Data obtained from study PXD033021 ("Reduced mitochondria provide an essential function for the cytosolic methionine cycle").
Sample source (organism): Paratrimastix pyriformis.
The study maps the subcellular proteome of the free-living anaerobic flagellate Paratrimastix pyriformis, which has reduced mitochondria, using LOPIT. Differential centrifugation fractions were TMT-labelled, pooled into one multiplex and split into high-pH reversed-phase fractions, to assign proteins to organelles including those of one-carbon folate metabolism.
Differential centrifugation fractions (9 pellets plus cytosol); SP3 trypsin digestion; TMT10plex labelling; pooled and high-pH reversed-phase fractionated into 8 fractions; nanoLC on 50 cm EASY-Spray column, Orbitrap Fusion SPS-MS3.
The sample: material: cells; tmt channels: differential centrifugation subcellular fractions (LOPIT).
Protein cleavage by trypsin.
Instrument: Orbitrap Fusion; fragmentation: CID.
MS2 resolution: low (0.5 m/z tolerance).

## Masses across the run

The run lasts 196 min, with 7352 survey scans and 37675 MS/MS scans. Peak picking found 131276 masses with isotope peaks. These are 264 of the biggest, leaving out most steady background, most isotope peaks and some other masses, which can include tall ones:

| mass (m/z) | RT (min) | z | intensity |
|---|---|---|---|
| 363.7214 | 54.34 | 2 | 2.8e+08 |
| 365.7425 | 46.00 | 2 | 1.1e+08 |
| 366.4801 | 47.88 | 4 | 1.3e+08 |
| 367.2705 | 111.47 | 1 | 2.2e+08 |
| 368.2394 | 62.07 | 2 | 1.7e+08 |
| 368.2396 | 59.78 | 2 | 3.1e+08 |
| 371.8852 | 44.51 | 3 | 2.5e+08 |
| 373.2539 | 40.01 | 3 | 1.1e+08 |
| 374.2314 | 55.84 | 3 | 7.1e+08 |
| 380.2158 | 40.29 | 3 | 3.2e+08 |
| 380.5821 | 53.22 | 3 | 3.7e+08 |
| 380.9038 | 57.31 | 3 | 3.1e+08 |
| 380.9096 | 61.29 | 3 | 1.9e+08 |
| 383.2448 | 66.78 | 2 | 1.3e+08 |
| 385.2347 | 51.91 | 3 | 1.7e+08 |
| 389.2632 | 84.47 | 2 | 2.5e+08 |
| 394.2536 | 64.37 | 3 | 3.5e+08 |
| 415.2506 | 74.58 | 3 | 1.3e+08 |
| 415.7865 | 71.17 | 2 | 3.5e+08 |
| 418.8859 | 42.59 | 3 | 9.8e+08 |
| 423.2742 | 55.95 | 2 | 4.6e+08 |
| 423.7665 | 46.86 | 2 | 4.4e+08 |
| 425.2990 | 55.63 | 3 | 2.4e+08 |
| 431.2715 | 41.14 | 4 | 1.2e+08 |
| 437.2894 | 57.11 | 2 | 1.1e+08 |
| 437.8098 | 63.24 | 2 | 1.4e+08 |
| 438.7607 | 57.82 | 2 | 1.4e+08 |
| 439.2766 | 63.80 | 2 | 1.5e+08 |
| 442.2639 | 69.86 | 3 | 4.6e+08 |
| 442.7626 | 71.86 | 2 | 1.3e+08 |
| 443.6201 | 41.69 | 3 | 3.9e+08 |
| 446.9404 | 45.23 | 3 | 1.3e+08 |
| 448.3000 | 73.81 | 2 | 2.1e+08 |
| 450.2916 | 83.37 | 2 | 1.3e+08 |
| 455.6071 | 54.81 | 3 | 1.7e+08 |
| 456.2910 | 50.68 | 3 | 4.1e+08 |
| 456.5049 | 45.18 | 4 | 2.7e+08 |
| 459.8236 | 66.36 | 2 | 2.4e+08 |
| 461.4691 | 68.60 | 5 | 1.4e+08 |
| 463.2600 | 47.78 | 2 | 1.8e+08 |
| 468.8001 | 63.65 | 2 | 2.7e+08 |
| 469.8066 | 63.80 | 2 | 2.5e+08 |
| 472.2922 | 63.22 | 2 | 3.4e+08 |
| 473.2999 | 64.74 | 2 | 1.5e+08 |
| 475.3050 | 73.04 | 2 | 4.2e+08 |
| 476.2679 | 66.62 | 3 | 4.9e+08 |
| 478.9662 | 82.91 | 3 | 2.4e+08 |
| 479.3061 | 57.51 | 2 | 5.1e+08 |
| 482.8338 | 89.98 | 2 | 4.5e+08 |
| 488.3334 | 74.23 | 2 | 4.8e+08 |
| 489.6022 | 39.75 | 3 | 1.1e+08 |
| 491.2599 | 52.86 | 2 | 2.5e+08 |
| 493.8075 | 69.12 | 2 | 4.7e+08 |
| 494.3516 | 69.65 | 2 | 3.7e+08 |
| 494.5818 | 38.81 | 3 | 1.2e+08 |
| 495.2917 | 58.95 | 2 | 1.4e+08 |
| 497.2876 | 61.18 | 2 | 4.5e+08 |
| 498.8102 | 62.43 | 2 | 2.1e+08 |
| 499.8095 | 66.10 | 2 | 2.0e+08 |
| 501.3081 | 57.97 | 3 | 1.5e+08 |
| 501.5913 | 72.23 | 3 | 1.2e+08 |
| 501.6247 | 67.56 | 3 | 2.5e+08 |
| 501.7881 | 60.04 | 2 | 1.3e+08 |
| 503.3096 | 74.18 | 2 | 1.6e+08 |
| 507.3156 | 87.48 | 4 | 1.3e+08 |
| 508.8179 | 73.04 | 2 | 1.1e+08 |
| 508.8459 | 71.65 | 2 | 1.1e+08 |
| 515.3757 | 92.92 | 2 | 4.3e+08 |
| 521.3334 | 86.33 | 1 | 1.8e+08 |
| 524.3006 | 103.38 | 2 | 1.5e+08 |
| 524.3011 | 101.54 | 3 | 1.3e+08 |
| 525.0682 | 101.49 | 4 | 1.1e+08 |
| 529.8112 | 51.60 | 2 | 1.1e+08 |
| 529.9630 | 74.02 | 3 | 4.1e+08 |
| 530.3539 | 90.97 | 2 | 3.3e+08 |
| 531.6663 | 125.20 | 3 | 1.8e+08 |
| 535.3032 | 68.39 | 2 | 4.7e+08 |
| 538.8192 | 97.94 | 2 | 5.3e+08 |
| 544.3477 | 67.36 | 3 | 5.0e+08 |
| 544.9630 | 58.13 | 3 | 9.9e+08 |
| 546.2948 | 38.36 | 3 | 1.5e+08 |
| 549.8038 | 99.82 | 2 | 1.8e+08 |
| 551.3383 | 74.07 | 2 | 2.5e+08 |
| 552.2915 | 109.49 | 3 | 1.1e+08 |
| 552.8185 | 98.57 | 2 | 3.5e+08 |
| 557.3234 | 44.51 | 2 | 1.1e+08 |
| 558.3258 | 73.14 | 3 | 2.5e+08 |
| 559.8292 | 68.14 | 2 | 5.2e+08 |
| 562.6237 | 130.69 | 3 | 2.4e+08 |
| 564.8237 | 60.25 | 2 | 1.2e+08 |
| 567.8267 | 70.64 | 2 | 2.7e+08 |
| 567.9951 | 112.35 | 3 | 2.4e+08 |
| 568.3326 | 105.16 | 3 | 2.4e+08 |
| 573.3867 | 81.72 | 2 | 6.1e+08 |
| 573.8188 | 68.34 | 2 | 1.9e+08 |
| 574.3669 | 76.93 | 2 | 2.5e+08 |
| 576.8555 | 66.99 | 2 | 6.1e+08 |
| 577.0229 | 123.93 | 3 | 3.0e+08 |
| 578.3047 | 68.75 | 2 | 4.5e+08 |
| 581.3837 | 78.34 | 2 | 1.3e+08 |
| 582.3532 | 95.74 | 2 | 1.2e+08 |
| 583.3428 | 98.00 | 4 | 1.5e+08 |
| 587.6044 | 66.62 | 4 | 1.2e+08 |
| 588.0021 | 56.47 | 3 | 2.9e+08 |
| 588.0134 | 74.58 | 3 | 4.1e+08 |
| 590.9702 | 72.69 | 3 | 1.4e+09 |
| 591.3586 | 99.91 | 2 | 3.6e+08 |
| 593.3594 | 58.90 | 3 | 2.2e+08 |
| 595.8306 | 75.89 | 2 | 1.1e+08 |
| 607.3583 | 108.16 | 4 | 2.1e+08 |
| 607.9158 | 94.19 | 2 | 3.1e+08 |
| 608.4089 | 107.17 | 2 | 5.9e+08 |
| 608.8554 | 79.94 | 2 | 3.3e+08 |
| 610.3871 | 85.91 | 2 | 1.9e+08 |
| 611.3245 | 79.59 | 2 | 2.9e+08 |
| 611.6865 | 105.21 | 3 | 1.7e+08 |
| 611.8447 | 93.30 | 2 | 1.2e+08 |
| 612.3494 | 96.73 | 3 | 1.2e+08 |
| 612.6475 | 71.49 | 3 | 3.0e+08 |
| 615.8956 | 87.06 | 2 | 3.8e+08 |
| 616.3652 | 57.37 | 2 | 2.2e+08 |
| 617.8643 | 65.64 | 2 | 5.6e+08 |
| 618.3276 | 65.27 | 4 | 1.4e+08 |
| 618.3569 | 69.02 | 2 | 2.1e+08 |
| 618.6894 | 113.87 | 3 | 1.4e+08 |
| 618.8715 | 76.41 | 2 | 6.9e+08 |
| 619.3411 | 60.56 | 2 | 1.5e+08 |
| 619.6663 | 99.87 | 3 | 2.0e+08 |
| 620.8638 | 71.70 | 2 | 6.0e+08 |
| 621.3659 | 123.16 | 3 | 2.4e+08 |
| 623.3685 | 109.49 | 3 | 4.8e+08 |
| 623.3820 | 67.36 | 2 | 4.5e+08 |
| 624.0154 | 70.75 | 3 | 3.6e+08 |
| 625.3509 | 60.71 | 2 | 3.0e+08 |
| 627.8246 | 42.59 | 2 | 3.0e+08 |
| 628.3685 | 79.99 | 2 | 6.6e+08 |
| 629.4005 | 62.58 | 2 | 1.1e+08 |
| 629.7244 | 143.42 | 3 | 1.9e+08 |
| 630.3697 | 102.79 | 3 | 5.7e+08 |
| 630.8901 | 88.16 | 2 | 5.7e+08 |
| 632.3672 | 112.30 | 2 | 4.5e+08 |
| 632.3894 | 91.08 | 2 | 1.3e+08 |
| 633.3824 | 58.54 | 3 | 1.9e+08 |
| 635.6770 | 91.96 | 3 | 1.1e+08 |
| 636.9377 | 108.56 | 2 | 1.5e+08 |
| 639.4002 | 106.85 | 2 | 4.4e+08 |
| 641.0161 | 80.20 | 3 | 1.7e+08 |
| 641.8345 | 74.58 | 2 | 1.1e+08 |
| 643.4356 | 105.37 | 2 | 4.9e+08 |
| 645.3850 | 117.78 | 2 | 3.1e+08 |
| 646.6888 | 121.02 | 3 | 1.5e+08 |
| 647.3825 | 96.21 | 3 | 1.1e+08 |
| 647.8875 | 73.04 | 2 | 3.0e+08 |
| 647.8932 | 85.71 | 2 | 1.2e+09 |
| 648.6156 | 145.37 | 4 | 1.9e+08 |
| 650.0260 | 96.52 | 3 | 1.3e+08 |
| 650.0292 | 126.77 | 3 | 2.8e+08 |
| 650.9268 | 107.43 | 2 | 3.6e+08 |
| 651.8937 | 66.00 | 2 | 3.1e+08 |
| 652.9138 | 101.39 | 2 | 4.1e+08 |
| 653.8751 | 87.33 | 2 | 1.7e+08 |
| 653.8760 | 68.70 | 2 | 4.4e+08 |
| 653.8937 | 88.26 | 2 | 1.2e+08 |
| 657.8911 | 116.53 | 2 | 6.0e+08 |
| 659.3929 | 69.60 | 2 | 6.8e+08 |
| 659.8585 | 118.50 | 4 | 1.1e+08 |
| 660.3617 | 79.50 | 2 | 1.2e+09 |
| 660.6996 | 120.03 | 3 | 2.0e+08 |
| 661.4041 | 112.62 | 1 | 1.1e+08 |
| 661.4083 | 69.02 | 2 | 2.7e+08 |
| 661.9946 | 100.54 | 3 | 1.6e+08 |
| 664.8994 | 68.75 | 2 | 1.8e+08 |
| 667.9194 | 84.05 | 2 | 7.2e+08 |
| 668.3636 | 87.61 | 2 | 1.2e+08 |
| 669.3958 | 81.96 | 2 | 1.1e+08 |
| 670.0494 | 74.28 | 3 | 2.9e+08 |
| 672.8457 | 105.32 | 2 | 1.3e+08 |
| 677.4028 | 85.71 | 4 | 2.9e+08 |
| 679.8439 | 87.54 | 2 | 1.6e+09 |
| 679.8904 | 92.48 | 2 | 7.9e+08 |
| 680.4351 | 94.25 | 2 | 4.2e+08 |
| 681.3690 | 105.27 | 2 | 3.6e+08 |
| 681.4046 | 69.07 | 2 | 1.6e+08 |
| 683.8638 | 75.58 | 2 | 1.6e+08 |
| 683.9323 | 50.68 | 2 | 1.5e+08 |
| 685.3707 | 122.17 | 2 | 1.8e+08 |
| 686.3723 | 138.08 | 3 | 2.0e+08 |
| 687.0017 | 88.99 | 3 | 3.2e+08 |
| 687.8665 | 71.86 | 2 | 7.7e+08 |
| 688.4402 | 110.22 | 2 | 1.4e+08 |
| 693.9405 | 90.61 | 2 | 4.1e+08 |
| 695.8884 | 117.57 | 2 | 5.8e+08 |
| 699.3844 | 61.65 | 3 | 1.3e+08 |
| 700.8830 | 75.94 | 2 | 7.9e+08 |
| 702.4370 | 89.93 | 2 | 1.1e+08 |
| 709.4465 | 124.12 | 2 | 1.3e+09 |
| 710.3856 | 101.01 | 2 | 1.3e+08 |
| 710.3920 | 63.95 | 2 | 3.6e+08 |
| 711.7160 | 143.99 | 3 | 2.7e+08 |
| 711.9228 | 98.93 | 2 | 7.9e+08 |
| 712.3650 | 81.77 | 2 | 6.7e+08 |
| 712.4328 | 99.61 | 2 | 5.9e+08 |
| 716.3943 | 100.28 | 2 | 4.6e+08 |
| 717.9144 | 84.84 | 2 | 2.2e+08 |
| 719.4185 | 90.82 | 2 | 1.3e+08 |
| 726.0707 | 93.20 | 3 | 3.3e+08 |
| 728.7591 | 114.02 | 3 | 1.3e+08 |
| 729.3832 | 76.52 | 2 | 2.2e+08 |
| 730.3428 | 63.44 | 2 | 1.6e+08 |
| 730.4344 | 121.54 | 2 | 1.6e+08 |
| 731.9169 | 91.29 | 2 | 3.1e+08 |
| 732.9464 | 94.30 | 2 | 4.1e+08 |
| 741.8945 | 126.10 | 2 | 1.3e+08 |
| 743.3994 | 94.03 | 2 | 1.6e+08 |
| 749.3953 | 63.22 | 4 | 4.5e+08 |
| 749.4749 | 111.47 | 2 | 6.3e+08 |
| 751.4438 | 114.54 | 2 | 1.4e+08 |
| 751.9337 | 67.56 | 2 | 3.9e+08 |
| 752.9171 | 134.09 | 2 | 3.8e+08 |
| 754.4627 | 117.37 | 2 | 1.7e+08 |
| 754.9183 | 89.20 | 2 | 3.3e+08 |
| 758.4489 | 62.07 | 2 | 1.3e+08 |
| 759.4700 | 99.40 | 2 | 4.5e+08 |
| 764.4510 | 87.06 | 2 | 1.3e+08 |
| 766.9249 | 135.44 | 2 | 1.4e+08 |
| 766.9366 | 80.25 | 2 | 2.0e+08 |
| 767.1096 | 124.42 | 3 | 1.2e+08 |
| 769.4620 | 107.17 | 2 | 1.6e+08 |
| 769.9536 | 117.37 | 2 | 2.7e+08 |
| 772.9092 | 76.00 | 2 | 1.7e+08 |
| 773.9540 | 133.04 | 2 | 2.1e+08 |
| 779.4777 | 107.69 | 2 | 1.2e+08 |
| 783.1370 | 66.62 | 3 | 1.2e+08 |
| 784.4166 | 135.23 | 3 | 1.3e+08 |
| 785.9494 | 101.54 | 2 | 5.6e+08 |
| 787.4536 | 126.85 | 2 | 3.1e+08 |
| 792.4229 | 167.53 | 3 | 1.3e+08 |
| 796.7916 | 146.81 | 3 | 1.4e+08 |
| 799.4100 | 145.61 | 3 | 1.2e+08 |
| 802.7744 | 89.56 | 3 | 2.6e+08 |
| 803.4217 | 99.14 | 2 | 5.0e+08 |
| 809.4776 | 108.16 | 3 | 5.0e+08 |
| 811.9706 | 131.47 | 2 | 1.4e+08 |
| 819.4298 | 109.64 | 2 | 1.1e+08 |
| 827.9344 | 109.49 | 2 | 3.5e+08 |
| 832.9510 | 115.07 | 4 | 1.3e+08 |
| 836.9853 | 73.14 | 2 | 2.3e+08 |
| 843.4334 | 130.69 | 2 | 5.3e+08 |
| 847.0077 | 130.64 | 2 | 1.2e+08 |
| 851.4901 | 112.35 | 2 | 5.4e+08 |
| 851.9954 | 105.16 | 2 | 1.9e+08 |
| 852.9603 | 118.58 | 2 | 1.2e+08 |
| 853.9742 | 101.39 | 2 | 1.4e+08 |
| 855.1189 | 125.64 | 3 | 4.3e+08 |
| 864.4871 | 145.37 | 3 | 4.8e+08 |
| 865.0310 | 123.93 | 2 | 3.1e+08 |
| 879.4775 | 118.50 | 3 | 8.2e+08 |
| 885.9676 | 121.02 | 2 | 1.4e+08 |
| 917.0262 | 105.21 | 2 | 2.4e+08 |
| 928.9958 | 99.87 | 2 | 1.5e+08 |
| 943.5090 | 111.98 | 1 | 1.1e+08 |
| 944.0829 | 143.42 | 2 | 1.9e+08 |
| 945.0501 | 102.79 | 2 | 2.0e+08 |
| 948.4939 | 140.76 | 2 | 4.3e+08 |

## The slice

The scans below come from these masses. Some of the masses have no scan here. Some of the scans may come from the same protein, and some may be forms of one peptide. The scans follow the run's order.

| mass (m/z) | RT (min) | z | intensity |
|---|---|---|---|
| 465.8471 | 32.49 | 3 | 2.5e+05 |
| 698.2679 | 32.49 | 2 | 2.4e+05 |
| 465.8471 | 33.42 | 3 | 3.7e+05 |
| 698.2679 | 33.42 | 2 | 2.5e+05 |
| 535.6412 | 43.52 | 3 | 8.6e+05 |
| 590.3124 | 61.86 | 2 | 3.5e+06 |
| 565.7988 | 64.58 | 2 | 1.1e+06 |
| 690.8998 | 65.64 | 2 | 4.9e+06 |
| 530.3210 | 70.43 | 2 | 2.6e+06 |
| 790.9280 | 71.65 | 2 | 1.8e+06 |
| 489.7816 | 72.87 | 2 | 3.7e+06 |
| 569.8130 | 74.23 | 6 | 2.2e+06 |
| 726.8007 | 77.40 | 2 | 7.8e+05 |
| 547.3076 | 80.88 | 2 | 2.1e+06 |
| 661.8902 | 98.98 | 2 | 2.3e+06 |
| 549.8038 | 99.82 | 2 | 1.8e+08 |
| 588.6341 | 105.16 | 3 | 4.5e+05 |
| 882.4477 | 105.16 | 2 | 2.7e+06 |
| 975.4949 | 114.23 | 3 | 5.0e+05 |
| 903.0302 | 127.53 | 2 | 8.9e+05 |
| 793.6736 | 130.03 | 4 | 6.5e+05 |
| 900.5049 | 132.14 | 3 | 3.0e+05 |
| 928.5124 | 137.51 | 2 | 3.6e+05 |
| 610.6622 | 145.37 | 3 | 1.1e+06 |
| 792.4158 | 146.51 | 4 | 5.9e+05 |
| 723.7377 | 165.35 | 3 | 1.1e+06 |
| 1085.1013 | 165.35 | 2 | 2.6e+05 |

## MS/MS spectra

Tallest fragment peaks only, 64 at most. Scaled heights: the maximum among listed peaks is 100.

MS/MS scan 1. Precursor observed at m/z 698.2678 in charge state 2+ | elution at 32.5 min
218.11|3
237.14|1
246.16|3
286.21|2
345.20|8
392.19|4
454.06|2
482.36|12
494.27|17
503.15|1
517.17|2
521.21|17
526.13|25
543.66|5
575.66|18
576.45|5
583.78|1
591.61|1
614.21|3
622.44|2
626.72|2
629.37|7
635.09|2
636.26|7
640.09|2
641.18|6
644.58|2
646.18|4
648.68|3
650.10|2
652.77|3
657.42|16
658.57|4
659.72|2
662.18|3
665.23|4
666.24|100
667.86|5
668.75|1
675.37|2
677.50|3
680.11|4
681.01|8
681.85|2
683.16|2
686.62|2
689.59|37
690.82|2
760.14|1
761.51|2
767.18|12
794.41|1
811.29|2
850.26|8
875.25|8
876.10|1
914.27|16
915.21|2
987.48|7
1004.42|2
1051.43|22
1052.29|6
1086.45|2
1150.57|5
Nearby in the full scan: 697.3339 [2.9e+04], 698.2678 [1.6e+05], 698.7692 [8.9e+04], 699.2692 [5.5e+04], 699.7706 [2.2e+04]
Fragment annotation:
392.19  y3
521.21  y4
636.26  y5
767.18  y6
914.27  y7
1051.43  y8
526.13  y8^2
1150.57  y9
575.66  y9^2
246.16  b2
345.20  b3
482.36  b4
629.37  b5
875.25  b7
1004.42  b8
987.48  b8-17
218.11  a2
689.59  precursor-18^2
876.10  b7 isotope
915.21  y7 isotope
1052.29  y8 isotope
Best candidate: NMVHM[Oxidation]MDEC[Carbamidomethyl]GR
Match confidence: secure
From: NAD(P) transhydrogenase, mitochondrial (PAPYR_8461, B0F474)

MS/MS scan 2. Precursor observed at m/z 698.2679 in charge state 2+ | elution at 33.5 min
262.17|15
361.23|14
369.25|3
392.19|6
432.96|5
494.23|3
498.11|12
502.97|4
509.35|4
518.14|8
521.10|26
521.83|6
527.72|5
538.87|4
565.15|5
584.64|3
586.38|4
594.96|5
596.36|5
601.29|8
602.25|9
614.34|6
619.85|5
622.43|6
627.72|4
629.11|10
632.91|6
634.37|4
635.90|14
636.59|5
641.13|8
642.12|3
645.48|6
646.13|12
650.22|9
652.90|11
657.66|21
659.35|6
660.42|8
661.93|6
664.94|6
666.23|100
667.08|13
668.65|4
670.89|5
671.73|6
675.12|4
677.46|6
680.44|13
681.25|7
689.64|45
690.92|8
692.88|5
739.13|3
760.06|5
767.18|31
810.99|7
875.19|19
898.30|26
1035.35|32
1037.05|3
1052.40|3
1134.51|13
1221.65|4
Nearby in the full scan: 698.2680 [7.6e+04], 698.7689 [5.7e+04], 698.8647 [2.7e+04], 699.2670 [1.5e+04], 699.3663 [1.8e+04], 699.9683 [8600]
Same precursor as scan 1. A modification may sit on another residue here, which would move the fragments between the two sites. The peaks in common include scan 1's b5, b7, y3, y4, y5 and y6.
Fragment annotation:
392.19  y3
521.10  y4
635.90  y5
767.18  y6
898.30  y7
1035.35  y8
518.14  y8^2
1134.51  y9
641.13  y10^2
262.17  b2
361.23  b3
498.11  b4
629.11  b5
760.06  b6
875.19  b7
689.64  precursor-18^2
Best candidate: NM[Oxidation]VHMMDEC[Carbamidomethyl]GR
Match confidence: secure
From: NAD(P) transhydrogenase, mitochondrial (PAPYR_8461, B0F474)

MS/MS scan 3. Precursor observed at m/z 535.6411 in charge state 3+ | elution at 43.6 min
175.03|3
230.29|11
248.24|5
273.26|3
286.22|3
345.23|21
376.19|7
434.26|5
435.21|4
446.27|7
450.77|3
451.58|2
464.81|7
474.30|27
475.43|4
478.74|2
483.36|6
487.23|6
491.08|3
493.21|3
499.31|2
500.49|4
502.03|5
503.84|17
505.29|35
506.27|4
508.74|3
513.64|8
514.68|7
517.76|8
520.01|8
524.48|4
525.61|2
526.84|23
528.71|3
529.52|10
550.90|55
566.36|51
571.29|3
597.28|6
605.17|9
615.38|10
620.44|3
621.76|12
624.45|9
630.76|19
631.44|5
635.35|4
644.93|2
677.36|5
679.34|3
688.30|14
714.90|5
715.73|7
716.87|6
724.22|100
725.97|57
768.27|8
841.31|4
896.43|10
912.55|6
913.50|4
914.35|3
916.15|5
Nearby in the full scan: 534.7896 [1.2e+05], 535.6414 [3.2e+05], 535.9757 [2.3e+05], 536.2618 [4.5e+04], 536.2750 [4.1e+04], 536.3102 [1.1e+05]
Fragment annotation:
376.19  y1
505.29  y2
620.44  y3
677.36  y4
517.76  y5^2
566.36  y6^2
630.76  y7^2
345.23  b1
474.30  b2
571.29  b3
464.81  b4^2
550.90  b6^2
615.38  b7^2
621.76  y7-18^2
446.27  a2
475.43  b2 isotope
506.27  y2 isotope
Best candidate: [TMT6plex]-DEPK[TMT6plex]GDEK[TMT6plex]
Match confidence: secure
From: NAD(P) transhydrogenase, mitochondrial (PAPYR_8461, B0F474)

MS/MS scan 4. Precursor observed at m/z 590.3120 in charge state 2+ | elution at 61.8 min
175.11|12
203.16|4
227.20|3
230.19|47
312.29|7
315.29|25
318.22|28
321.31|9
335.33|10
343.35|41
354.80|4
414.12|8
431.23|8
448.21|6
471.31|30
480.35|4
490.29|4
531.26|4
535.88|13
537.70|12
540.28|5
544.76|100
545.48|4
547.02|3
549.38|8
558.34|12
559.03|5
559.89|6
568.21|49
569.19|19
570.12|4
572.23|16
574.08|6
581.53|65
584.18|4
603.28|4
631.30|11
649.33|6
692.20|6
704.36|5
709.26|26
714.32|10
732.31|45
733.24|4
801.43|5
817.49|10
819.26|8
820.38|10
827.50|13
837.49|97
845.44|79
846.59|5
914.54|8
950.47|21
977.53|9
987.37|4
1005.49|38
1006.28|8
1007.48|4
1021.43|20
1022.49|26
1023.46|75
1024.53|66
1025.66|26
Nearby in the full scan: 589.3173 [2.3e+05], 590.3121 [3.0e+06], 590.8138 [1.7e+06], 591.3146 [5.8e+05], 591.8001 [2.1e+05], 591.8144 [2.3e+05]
Fragment annotation:
175.11  y1
335.33  y2
448.21  y3
549.38  y4
709.26  y5
837.49  y6
343.35  b1
471.31  b2
631.30  b3
732.31  b4
845.44  b5
1005.49  b6
431.23  y3-17
531.26  y4-18
692.20  y5-17
819.26  y6-18
820.38  y6-17
714.32  b4-18
827.50  b5-18
315.29  a1
603.28  a3
704.36  a4
817.49  a5
977.53  a6
581.53  precursor-18^2
733.24  b4 isotope
846.59  b5 isotope
Best candidate: [TMT6plex]-IQC[Carbamidomethyl]TLC[Carbamidomethyl]R
Match confidence: secure
From: Protein kinase domain-containing protein (PAPYR_9454, A0ABQ8U8A8)

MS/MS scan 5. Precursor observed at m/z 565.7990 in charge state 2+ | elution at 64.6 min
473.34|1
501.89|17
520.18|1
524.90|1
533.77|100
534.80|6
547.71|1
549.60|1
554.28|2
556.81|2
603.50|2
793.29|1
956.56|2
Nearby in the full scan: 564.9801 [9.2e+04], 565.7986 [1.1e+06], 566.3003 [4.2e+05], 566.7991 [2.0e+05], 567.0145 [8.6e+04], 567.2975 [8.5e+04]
Fragment annotation:
956.56  b6
556.81  precursor-18^2
Best candidate: [TMT6plex]-M[Oxidation]VSM[Oxidation]FVR
Match confidence: uncertain
From: NAD(P) transhydrogenase, mitochondrial (PAPYR_8461, B0F474), if the peptide is right

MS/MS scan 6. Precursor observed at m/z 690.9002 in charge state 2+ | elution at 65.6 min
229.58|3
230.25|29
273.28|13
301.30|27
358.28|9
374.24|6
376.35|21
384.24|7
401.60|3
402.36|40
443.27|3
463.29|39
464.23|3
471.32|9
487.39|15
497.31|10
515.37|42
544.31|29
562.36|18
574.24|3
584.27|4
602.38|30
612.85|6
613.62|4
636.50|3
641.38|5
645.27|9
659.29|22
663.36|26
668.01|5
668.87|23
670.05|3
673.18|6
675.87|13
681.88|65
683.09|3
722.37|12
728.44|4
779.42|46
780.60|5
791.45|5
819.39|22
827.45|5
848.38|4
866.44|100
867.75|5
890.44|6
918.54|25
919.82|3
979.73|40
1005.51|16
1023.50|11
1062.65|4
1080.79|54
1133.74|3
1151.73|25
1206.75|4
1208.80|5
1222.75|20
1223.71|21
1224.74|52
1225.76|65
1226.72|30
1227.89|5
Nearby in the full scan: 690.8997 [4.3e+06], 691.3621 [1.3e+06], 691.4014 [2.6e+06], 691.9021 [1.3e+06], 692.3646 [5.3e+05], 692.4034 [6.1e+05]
Fragment annotation:
376.35  y1
463.29  y2
562.36  y3
722.37  y4
779.42  y5
866.44  y6
979.73  y7
1080.79  y8
301.30  b1
402.36  b2
515.37  b3
602.38  b4
659.29  b5
819.39  b6
918.54  b7
1005.51  b8
358.28  y1-18
544.31  y3-18
848.38  y6-18
1062.65  y8-18
384.24  b2-18
497.31  b3-18
641.38  b5-18
273.28  a1
374.24  a2
487.39  a3
791.45  a6
890.44  a7
681.88  precursor-18^2
464.23  y2 isotope
780.60  y5 isotope
Best candidate: [TMT6plex]-ATISGC[Carbamidomethyl]VSK[TMT6plex]
Match confidence: secure
From: Protein kinase domain-containing protein (PAPYR_9454, A0ABQ8U8A8)

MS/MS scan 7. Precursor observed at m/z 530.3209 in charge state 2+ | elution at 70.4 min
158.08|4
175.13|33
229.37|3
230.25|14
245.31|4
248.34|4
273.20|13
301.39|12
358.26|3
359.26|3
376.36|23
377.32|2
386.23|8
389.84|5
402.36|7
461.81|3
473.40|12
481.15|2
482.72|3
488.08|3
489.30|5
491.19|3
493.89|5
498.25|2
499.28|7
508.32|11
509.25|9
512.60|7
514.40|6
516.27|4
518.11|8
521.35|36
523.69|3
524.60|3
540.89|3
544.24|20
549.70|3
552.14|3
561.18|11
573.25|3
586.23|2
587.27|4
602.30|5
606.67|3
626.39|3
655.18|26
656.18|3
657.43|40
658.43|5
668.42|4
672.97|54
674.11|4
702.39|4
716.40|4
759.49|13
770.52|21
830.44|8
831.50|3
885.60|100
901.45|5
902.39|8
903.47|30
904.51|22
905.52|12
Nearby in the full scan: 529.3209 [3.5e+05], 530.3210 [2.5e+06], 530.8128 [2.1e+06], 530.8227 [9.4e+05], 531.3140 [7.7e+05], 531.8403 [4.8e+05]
Fragment annotation:
175.13  y1
759.49  y7
301.39  b1
402.36  b2
473.40  b3
544.24  b4
657.43  b5
770.52  b6
885.60  b7
158.08  y1-17
386.23  y3-17
498.25  y4-18
499.28  y4-17
273.20  a1
521.35  precursor-18^2
Best candidate: [TMT6plex]-ATAALLDR
Match confidence: secure
From: Protein kinase domain-containing protein (PAPYR_9454, A0ABQ8U8A8)

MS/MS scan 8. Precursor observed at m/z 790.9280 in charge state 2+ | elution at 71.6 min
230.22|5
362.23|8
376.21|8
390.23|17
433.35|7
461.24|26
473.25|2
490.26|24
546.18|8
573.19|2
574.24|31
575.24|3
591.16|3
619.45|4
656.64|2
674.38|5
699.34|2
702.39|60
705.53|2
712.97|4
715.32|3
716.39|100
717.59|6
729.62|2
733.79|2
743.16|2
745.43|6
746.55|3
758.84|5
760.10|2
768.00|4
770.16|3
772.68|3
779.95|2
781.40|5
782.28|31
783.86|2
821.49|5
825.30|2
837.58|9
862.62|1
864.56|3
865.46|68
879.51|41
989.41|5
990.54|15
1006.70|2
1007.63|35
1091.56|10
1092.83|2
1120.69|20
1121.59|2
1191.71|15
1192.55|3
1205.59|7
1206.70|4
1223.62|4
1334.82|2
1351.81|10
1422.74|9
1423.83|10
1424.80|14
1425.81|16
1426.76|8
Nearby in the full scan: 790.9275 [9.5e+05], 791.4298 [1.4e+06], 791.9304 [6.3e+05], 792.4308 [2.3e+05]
Fragment annotation:
376.21  y1
490.26  y2
619.45  y3
716.39  y4
879.51  y5
1007.63  y6
1120.69  y7
1191.71  y8
390.23  b1
461.24  b2
574.24  b3
702.39  b4
865.46  b5
1091.56  b7
1205.59  b8
473.25  y2-17
699.34  y4-17
990.54  y6-17
362.23  a1
433.35  a2
674.38  a4
782.28  precursor-18^2
575.24  b3 isotope
1121.59  y7 isotope
1192.55  y8 isotope
1206.70  b8 isotope
Best candidate: [TMT6plex]-C[Carbamidomethyl]AIQYPENK[TMT6plex]
Match confidence: secure
From: Protein kinase domain-containing protein (PAPYR_9454, A0ABQ8U8A8)

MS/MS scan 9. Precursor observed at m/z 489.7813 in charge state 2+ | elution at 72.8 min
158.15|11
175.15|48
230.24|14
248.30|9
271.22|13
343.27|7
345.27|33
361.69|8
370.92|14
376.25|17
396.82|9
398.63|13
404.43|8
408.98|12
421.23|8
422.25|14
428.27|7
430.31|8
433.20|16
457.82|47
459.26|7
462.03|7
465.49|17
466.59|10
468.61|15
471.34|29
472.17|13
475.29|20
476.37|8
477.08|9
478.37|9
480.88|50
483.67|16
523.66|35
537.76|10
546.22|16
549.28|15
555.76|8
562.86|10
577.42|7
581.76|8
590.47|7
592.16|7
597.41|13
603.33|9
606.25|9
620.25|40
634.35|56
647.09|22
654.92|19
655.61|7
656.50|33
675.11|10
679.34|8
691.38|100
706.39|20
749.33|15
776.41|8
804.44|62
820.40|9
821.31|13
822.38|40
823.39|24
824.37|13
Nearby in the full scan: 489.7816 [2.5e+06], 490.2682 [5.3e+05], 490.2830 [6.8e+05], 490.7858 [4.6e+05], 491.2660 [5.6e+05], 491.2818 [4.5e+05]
Fragment annotation:
175.15  y1
430.31  y4
577.42  y5
634.35  y6
345.27  b1
549.28  b3
620.25  b4
691.38  b5
804.44  b6
271.22  y2-17
776.41  a6
480.88  precursor-18^2
Best candidate: [TMT6plex]-DGFAALR
Match confidence: probable
From: Protein kinase domain-containing protein (PAPYR_9454, A0ABQ8U8A8)

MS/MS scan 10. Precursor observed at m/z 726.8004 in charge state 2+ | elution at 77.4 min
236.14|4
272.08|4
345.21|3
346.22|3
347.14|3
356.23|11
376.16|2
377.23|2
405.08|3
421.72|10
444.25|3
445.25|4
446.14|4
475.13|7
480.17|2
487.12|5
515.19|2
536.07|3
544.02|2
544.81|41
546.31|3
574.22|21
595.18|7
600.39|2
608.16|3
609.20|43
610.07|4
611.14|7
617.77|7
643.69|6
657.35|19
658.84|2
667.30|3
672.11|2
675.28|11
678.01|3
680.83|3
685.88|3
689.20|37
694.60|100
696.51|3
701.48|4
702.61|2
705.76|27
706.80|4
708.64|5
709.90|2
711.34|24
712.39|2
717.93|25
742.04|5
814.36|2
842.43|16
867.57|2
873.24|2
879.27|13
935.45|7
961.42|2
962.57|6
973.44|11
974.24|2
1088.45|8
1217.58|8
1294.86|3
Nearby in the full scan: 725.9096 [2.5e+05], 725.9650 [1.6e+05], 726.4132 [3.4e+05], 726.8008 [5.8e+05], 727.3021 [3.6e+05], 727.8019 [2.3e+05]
Fragment annotation:
236.14  y2
480.17  y4
611.14  y5
879.27  y7
475.13  b2
574.22  b3
711.34  b4
842.43  b5
421.72  b5^2
973.44  b6
1088.45  b7
544.81  b7^2
1217.58  b8
609.20  b8^2
689.20  b9^2
347.14  y3-18
546.31  a3
814.36  a5
717.93  precursor-18^2
712.39  b4 isotope
Best candidate: [TMT6plex]-NMVHMMDEC[Carbamidomethyl]G
Match confidence: secure
From: NAD(P) transhydrogenase, mitochondrial (PAPYR_8461, B0F474)

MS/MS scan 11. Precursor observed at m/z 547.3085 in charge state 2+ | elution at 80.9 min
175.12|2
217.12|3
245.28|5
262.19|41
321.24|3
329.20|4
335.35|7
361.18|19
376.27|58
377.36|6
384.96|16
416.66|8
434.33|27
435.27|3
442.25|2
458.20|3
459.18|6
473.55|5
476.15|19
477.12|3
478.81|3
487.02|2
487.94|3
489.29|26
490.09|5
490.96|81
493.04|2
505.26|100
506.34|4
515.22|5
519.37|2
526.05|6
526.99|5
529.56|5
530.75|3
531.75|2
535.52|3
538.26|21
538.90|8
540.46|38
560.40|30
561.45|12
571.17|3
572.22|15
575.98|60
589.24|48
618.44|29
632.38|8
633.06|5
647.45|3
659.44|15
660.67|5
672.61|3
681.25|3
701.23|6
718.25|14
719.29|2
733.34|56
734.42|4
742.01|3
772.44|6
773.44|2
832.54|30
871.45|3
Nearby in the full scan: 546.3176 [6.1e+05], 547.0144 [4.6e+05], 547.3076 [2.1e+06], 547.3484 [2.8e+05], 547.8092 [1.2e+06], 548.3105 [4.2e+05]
Fragment annotation:
376.27  y1
505.26  y2
618.44  y3
733.34  y4
832.54  y5
416.66  y5^2
262.19  b2
361.18  b3
476.15  b4
589.24  b5
718.25  b6
458.20  b4-18
459.18  b4-17
571.17  b5-18
572.22  b5-17
701.23  b6-17
538.26  precursor-18^2
377.36  y1 isotope
477.12  b4 isotope
506.34  y2 isotope
719.29  b6 isotope
734.42  y4 isotope
Best candidate: FNVDIEK[TMT6plex]
Match confidence: secure
From: NAD(P) transhydrogenase, mitochondrial (PAPYR_8461, B0F474)

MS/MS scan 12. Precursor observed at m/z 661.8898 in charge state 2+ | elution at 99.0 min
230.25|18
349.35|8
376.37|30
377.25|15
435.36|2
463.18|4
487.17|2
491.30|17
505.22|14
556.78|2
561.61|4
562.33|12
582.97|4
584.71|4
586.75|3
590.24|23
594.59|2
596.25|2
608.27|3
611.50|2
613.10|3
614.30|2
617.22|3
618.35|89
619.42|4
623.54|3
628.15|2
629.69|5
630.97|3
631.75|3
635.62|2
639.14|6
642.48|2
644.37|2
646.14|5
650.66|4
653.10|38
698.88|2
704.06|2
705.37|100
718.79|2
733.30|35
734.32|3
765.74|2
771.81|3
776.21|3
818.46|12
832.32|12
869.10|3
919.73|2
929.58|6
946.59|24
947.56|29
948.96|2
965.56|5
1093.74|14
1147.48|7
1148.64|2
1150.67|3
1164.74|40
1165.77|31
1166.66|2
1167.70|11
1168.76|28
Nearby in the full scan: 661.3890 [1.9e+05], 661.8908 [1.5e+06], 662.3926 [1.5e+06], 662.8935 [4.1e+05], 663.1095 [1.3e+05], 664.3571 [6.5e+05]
Compared with scan 11, this peptide measures about 229.16 Da heavier. Shared peaks include that scan's y1, y2, y3, y4 and y5. Shifted by that mass: scan 11's b2 to 491.30, b3 to 590.24, b4 to 705.37, b5 to 818.46, b6 to 947.56.
Fragment annotation:
376.37  y1
505.22  y2
618.35  y3
733.30  y4
832.32  y5
946.59  y6
491.30  b2
590.24  b3
705.37  b4
818.46  b5
947.56  b6
349.35  a1
463.18  a2
562.33  a3
653.10  precursor-18^2
619.42  y3 isotope
734.32  y4 isotope
Best candidate: [TMT6plex]-FNVDIEK[TMT6plex]
Match confidence: secure
From: NAD(P) transhydrogenase, mitochondrial (PAPYR_8461, B0F474)

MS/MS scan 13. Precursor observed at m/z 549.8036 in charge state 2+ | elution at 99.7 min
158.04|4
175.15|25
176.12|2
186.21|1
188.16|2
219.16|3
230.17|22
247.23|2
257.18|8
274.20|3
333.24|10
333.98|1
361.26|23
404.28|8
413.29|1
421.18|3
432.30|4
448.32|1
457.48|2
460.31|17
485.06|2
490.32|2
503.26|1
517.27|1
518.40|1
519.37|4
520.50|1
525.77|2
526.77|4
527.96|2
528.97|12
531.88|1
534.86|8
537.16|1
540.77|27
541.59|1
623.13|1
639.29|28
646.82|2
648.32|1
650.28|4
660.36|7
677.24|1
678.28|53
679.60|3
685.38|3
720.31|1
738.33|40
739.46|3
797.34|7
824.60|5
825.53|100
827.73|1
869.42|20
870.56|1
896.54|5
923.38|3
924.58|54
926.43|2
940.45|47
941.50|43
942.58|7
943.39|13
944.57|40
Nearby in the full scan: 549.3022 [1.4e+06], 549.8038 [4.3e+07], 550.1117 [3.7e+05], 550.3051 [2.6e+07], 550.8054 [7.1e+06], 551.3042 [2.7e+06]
Fragment annotation:
175.15  y1
274.20  y2
421.18  y3
639.29  y5
738.33  y6
361.26  b1
460.31  b2
678.28  b4
825.53  b5
924.58  b6
158.04  y1-17
257.18  y2-17
404.28  y3-17
660.36  b4-18
333.24  a1
432.30  a2
519.37  a3
896.54  a6
540.77  precursor-18^2
739.46  y6 isotope
Best candidate: [TMT6plex]-MVSMFVR
Match confidence: probable
From: NAD(P) transhydrogenase, mitochondrial (PAPYR_8461, B0F474)

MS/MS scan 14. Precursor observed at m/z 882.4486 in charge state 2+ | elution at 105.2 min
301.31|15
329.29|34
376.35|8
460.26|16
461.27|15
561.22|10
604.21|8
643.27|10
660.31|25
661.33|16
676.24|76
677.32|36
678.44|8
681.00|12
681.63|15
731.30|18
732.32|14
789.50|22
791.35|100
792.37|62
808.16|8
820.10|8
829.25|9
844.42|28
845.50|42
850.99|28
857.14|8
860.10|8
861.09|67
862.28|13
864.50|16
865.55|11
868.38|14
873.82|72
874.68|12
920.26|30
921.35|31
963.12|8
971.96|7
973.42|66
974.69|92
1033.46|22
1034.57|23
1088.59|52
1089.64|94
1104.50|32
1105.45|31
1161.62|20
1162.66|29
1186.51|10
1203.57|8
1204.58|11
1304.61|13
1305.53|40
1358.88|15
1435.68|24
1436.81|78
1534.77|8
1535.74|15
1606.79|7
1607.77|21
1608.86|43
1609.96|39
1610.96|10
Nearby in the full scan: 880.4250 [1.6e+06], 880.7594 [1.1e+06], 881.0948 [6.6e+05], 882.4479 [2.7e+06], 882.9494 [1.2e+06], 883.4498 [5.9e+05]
Fragment annotation:
660.31  y6
731.30  y7
844.42  y8
973.42  y9
1088.59  y10
1203.57  y11
1304.61  y12
1435.68  y13
329.29  b1
460.26  b2
561.22  b3
676.24  b4
791.35  b5
920.26  b6
1033.46  b7
1104.50  b8
1161.62  b9
643.27  y6-17
1186.51  y11-17
301.31  a1
873.82  precursor-18^2
677.32  b4 isotope
792.37  b5 isotope
Best candidate: [TMT6plex]-VMTDDELAGPVTMR
Match confidence: secure
From: Protein kinase domain-containing protein (PAPYR_9454, A0ABQ8U8A8)

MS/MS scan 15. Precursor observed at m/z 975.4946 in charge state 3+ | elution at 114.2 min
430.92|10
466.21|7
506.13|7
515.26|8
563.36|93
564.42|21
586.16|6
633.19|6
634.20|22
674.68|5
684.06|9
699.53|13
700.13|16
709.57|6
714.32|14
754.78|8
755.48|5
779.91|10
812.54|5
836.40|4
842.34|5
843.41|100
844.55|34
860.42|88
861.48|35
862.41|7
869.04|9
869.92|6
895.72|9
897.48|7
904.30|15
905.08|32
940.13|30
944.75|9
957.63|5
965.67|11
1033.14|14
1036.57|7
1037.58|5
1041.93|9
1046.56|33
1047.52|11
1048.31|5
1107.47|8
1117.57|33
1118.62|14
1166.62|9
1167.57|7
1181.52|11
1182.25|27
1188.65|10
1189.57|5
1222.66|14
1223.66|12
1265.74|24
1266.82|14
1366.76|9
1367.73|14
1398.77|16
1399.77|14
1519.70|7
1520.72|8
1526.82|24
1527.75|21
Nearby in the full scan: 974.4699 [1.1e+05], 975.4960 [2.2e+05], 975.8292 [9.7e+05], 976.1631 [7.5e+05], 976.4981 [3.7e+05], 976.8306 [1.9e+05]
Fragment annotation:
466.21  y4
563.36  y5
860.42  y8
430.92  y8^2
1046.56  y10
1117.57  y11
1188.65  y12
1398.77  y14
700.13  y14^2
779.91  y15^2
944.75  y18^2
1041.93  y20^2
515.26  b3
714.32  b5
843.41  b6
1037.58  b8
1166.62  b9
1265.74  b10
684.06  b11^2
1526.82  b12
812.54  b13^2
869.04  b14^2
904.30  b15^2
940.13  b16^2
1033.14  b18^2
1181.52  b21^2
957.63  y9-18
895.72  b15-18^2
1366.76  b11 or b25-18^2
564.42  y5 isotope
844.55  b6 isotope
861.48  y8 isotope
1047.52  y10 isotope
1118.62  y11 isotope
1167.57  b9 isotope
1189.57  y12 isotope
1266.82  b10 isotope
1399.77  y14 isotope
1527.75  b12 isotope
Best candidate: [TMT6plex]-DGIAQEPPEVTC[Carbamidomethyl]PLAAADPEAPPPPR
Match confidence: secure
From: Protein kinase domain-containing protein (PAPYR_9454, A0ABQ8U8A8)

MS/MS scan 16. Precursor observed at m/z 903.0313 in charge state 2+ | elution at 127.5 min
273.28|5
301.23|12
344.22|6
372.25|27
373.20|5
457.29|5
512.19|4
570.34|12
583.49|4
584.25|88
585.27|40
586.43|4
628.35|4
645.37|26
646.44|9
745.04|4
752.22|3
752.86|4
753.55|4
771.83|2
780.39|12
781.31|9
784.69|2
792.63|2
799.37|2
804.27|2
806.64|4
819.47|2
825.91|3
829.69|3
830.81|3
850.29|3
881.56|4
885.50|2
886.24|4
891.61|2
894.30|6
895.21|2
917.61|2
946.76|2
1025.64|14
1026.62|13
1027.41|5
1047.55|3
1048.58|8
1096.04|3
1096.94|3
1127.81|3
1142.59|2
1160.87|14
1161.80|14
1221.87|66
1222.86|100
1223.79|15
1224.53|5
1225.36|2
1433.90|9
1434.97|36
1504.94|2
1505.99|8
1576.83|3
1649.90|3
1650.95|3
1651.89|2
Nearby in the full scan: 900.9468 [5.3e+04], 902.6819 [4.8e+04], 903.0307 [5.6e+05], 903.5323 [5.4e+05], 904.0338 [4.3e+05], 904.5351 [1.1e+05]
Fragment annotation:
645.37  y5
829.69  y7
1025.64  y9
1221.87  y11
1433.90  y13
1504.94  y14
301.23  b1
372.25  b2
584.25  b4
780.39  b6
1047.55  b9
1160.87  b10
628.35  y5-17
1142.59  b10-18
273.28  a1
344.22  a2
373.20  b2 isotope
585.27  b4 isotope
646.44  y5 isotope
Best candidate: [TMT6plex]-AAPDPVPVAIPPYLR
Match confidence: secure
From: Protein kinase domain-containing protein (PAPYR_9454, A0ABQ8U8A8)

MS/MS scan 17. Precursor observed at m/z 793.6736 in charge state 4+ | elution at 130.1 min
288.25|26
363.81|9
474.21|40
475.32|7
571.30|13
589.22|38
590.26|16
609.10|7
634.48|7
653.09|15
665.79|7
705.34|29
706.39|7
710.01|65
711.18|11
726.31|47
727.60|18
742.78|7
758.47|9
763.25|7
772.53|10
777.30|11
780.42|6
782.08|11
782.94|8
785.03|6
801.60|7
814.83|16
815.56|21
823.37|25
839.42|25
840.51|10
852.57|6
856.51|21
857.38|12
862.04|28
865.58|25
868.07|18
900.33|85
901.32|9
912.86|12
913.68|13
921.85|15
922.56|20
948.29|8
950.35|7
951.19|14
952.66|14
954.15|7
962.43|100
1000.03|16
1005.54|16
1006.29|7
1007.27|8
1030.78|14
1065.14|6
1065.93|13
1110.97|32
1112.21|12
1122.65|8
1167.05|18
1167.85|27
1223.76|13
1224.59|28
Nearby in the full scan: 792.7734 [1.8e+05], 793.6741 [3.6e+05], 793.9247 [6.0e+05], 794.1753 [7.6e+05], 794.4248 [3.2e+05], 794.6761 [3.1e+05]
Fragment annotation:
288.25  y2
474.21  y4
589.22  y5
726.31  y6
363.81  y6^2
839.42  y7
665.79  y11^2
772.53  y13^2
823.37  y19^3
705.34  b4
653.09  b7^2
710.01  b8^2
758.47  b9^2
865.58  b11^2
1030.78  b14^2
1110.97  b15^2
1167.05  b16^2
1223.76  b17^2
900.33  b19^3
962.43  b21^3
1000.03  b22^3
763.25  y13-18^2
856.51  b11-18^2
475.32  y4 isotope
706.39  b4 isotope
840.51  y7 isotope
Best candidate: [TMT6plex]-FNVDIEK[TMT6plex]NPITIGC[Carbamidomethyl]C[Carbamidomethyl]IIHN[Deamidated]GELR
Match confidence: probable
From: NAD(P) transhydrogenase, mitochondrial (PAPYR_8461, B0F474)

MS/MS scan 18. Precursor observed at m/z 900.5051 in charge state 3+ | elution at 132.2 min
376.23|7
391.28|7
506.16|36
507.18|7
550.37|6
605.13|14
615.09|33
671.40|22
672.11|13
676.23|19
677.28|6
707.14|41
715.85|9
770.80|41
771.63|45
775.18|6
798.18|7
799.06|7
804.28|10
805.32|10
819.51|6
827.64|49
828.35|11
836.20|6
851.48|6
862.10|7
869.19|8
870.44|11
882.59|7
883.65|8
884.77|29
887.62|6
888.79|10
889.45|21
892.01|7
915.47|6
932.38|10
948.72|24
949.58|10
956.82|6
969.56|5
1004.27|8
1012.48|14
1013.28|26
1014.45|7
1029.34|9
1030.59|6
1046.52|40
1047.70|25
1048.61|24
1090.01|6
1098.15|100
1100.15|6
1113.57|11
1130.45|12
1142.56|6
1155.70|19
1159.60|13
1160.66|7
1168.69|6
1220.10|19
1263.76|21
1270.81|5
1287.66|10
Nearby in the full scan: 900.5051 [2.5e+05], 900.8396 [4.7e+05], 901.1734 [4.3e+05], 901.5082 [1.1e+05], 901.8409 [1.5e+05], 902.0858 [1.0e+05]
Fragment annotation: nothing assigned
Best candidate: unidentified

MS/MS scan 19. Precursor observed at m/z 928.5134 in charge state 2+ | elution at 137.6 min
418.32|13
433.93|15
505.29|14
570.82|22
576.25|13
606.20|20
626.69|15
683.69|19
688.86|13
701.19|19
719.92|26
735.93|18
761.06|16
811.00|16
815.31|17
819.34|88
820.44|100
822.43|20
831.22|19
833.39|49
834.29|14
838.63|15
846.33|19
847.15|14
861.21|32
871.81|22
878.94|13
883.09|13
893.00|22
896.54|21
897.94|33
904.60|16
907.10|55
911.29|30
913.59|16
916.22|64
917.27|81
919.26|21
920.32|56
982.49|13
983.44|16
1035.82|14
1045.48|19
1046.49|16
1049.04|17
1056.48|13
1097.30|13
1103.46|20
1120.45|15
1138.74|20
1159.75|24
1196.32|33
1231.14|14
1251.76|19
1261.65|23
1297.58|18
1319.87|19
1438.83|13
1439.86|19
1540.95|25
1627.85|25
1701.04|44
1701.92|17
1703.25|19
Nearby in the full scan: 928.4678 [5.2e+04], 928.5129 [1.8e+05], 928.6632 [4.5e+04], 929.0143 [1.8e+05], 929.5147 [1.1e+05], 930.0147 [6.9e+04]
Fragment annotation: nothing assigned
Best candidate: unknown

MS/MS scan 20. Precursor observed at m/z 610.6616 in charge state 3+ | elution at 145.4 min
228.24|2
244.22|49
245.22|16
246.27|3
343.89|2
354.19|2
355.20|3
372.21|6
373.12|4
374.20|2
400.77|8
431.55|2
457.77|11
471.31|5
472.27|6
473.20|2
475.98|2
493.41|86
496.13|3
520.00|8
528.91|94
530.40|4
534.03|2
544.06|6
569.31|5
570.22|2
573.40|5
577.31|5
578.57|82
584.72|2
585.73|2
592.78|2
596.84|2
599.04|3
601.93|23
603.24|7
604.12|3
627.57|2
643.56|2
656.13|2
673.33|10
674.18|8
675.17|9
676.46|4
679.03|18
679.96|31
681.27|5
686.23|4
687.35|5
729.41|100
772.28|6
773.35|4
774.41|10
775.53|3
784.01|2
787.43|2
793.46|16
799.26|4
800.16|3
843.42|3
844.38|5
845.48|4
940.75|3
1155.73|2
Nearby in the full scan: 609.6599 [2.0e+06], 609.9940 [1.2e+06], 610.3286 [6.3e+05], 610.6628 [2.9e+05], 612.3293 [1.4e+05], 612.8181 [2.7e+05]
Fragment annotation:
244.22  y2
372.21  y3
471.31  y4
673.33  y6
772.28  y7
843.42  y8
687.35  b5
493.41  b8^2
528.91  b9^2
1155.73  b10
578.57  b10^2
354.19  y3-18
355.20  y3-17
520.00  b9-18^2
457.77  b7^2 or y9^2
Best candidate: [TMT6plex]-N[Deamidated]AEAALNAAVAMVQPQ with an M+2 precursor
Match confidence: uncertain
Lower-ranked matches: [TMT6plex]-NAEAALN[Deamidated]AAVAMVQPQ with an M+2 precursor, outside chance
From: Coatomer subunit epsilon (CopE) (PAPYR_8051, A0ABQ8UBJ7)

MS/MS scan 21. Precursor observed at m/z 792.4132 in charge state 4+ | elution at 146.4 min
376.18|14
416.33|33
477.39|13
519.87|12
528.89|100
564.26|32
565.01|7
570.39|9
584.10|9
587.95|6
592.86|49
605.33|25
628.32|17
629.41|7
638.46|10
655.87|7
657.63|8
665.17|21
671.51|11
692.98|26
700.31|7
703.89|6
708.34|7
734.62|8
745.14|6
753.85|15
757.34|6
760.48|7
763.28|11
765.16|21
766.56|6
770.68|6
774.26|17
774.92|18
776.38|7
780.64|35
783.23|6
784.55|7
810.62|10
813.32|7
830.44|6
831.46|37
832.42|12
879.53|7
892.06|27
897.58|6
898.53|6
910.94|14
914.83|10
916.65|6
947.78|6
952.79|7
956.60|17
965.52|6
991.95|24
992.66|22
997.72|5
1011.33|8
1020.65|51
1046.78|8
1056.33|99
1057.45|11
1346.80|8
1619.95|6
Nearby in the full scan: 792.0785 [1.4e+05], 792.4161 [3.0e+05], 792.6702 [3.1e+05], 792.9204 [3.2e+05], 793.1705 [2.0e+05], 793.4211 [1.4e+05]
Fragment annotation:
376.18  y1
477.39  y2
605.33  y4
734.62  y5
831.46  y6
416.33  y6^2
528.89  y8^2
564.26  y9^2
592.86  y10^2
628.32  y11^2
692.98  y12^2
774.26  y13^2
910.94  y15^2
570.39  b3
671.51  b4
784.55  b5
638.46  b10^2
1346.80  b11
753.85  b12^2
1619.95  b13
810.62  b13^2
892.06  b14^2
956.60  b15^2
991.95  b16^2
1020.65  b17^2
766.56  b5-18
1056.33  b18^2 or y8
832.42  y6 isotope
Best candidate: [TMT6plex]-NLLTLGGFETAC[Carbamidomethyl]LYEAGAPQPEGATK[TMT6plex]
Match confidence: probable
From: Protein kinase domain-containing protein (PAPYR_9454, A0ABQ8U8A8)

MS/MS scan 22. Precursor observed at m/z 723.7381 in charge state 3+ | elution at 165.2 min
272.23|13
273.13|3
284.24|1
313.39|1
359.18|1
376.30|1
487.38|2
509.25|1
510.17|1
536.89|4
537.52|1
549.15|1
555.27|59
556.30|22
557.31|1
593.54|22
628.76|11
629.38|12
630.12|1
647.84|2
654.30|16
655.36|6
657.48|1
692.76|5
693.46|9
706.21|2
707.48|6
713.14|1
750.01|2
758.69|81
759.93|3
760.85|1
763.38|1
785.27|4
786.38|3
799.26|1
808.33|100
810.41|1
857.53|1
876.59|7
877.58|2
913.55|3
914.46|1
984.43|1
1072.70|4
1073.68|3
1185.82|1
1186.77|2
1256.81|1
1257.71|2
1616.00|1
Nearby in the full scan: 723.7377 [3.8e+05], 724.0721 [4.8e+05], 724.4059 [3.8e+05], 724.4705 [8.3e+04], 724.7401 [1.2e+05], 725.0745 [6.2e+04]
Fragment annotation:
272.23  y2
555.27  y5
654.30  y6
913.55  y8
876.59  b6
487.38  b7^2
1072.70  b8
536.89  b8^2
593.54  b9^2
1256.81  b10
629.38  b10^2
692.76  b11^2
758.69  b12^2
808.33  b13^2
556.30  y5 isotope
655.36  y6 isotope
877.58  b6 isotope
914.46  y8 isotope
1073.68  b8 isotope
Best candidate: [TMT6plex]-ALFSDLPVIAQMVPADPR
Match confidence: secure
From: Protein kinase domain-containing protein (PAPYR_9454, A0ABQ8U8A8)

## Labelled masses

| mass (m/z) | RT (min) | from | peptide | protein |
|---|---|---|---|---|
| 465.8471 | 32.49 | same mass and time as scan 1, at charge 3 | NMVHM[Oxidation]MDEC[Carbamidomethyl]GR | NAD(P) transhydrogenase, mitochondrial (B0F474) |
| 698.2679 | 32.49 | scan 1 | NMVHM[Oxidation]MDEC[Carbamidomethyl]GR | NAD(P) transhydrogenase, mitochondrial (B0F474) |
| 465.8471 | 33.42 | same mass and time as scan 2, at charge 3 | NM[Oxidation]VHMMDEC[Carbamidomethyl]GR | NAD(P) transhydrogenase, mitochondrial (B0F474) |
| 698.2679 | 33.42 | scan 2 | NM[Oxidation]VHMMDEC[Carbamidomethyl]GR | NAD(P) transhydrogenase, mitochondrial (B0F474) |
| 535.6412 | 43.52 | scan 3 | [TMT6plex]-DEPK[TMT6plex]GDEK[TMT6plex] | NAD(P) transhydrogenase, mitochondrial (B0F474) |
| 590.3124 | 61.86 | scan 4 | [TMT6plex]-IQC[Carbamidomethyl]TLC[Carbamidomethyl]R | Protein kinase domain-containing protein (A0ABQ8U8A8) |
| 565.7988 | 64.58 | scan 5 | [TMT6plex]-M[Oxidation]VSM[Oxidation]FVR (uncertain) | NAD(P) transhydrogenase, mitochondrial (B0F474), if the peptide is right |
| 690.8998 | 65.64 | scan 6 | [TMT6plex]-ATISGC[Carbamidomethyl]VSK[TMT6plex] | Protein kinase domain-containing protein (A0ABQ8U8A8) |
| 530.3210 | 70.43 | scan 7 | [TMT6plex]-ATAALLDR | Protein kinase domain-containing protein (A0ABQ8U8A8) |
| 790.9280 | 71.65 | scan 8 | [TMT6plex]-C[Carbamidomethyl]AIQYPENK[TMT6plex] | Protein kinase domain-containing protein (A0ABQ8U8A8) |
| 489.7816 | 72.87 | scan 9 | [TMT6plex]-DGFAALR | Protein kinase domain-containing protein (A0ABQ8U8A8) |
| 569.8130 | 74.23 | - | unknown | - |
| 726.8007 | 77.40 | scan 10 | [TMT6plex]-NMVHMMDEC[Carbamidomethyl]G | NAD(P) transhydrogenase, mitochondrial (B0F474) |
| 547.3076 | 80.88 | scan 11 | FNVDIEK[TMT6plex] | NAD(P) transhydrogenase, mitochondrial (B0F474) |
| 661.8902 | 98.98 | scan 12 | [TMT6plex]-FNVDIEK[TMT6plex] | NAD(P) transhydrogenase, mitochondrial (B0F474) |
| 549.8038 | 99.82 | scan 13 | [TMT6plex]-MVSMFVR | NAD(P) transhydrogenase, mitochondrial (B0F474) |
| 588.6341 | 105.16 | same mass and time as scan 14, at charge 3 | [TMT6plex]-VMTDDELAGPVTMR | Protein kinase domain-containing protein (A0ABQ8U8A8) |
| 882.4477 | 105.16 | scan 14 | [TMT6plex]-VMTDDELAGPVTMR | Protein kinase domain-containing protein (A0ABQ8U8A8) |
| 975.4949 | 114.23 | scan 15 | [TMT6plex]-DGIAQEPPEVTC[Carbamidomethyl]PLAAADPEAPPPPR | Protein kinase domain-containing protein (A0ABQ8U8A8) |
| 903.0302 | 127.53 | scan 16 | [TMT6plex]-AAPDPVPVAIPPYLR | Protein kinase domain-containing protein (A0ABQ8U8A8) |
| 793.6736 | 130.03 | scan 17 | [TMT6plex]-FNVDIEK[TMT6plex]NPITIGC[Carbamidomethyl]C[Carbamidomethyl]IIHN[Deamidated]GELR | NAD(P) transhydrogenase, mitochondrial (B0F474) |
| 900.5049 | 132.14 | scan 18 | unknown | - |
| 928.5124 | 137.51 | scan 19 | unknown | - |
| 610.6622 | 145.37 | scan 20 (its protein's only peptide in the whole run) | [TMT6plex]-N[Deamidated]AEAALNAAVAMVQPQ with an M+2 precursor (uncertain) | Coatomer subunit epsilon (CopE) (A0ABQ8UBJ7) (rests on one peptide) |
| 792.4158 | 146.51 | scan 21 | [TMT6plex]-NLLTLGGFETAC[Carbamidomethyl]LYEAGAPQPEGATK[TMT6plex] | Protein kinase domain-containing protein (A0ABQ8U8A8) |
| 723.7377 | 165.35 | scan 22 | [TMT6plex]-ALFSDLPVIAQMVPADPR | Protein kinase domain-containing protein (A0ABQ8U8A8) |
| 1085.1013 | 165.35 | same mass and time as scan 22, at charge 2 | [TMT6plex]-ALFSDLPVIAQMVPADPR | Protein kinase domain-containing protein (A0ABQ8U8A8) |

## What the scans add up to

- Scans 1, 2, 3, 10, 11, 12, 13 and 17: 6 peptides of NAD(P) transhydrogenase, mitochondrial (PAPYR_8461, B0F474). These scans cover residues 871-881, 885-907 and 1130-1144 of its 1151 residues. Scan 5 may belong here too.
- Scans 4, 6, 7, 8, 9, 14, 15, 16, 21 and 22: 10 peptides of Protein kinase domain-containing protein (PAPYR_9454, A0ABQ8U8A8). These scans cover residues 159-167, 287-304, 615-621, 942-955, 1049-1055, 1068-1102, 1466-1480, 1539-1546 and 1642-1667 of its 1752 residues.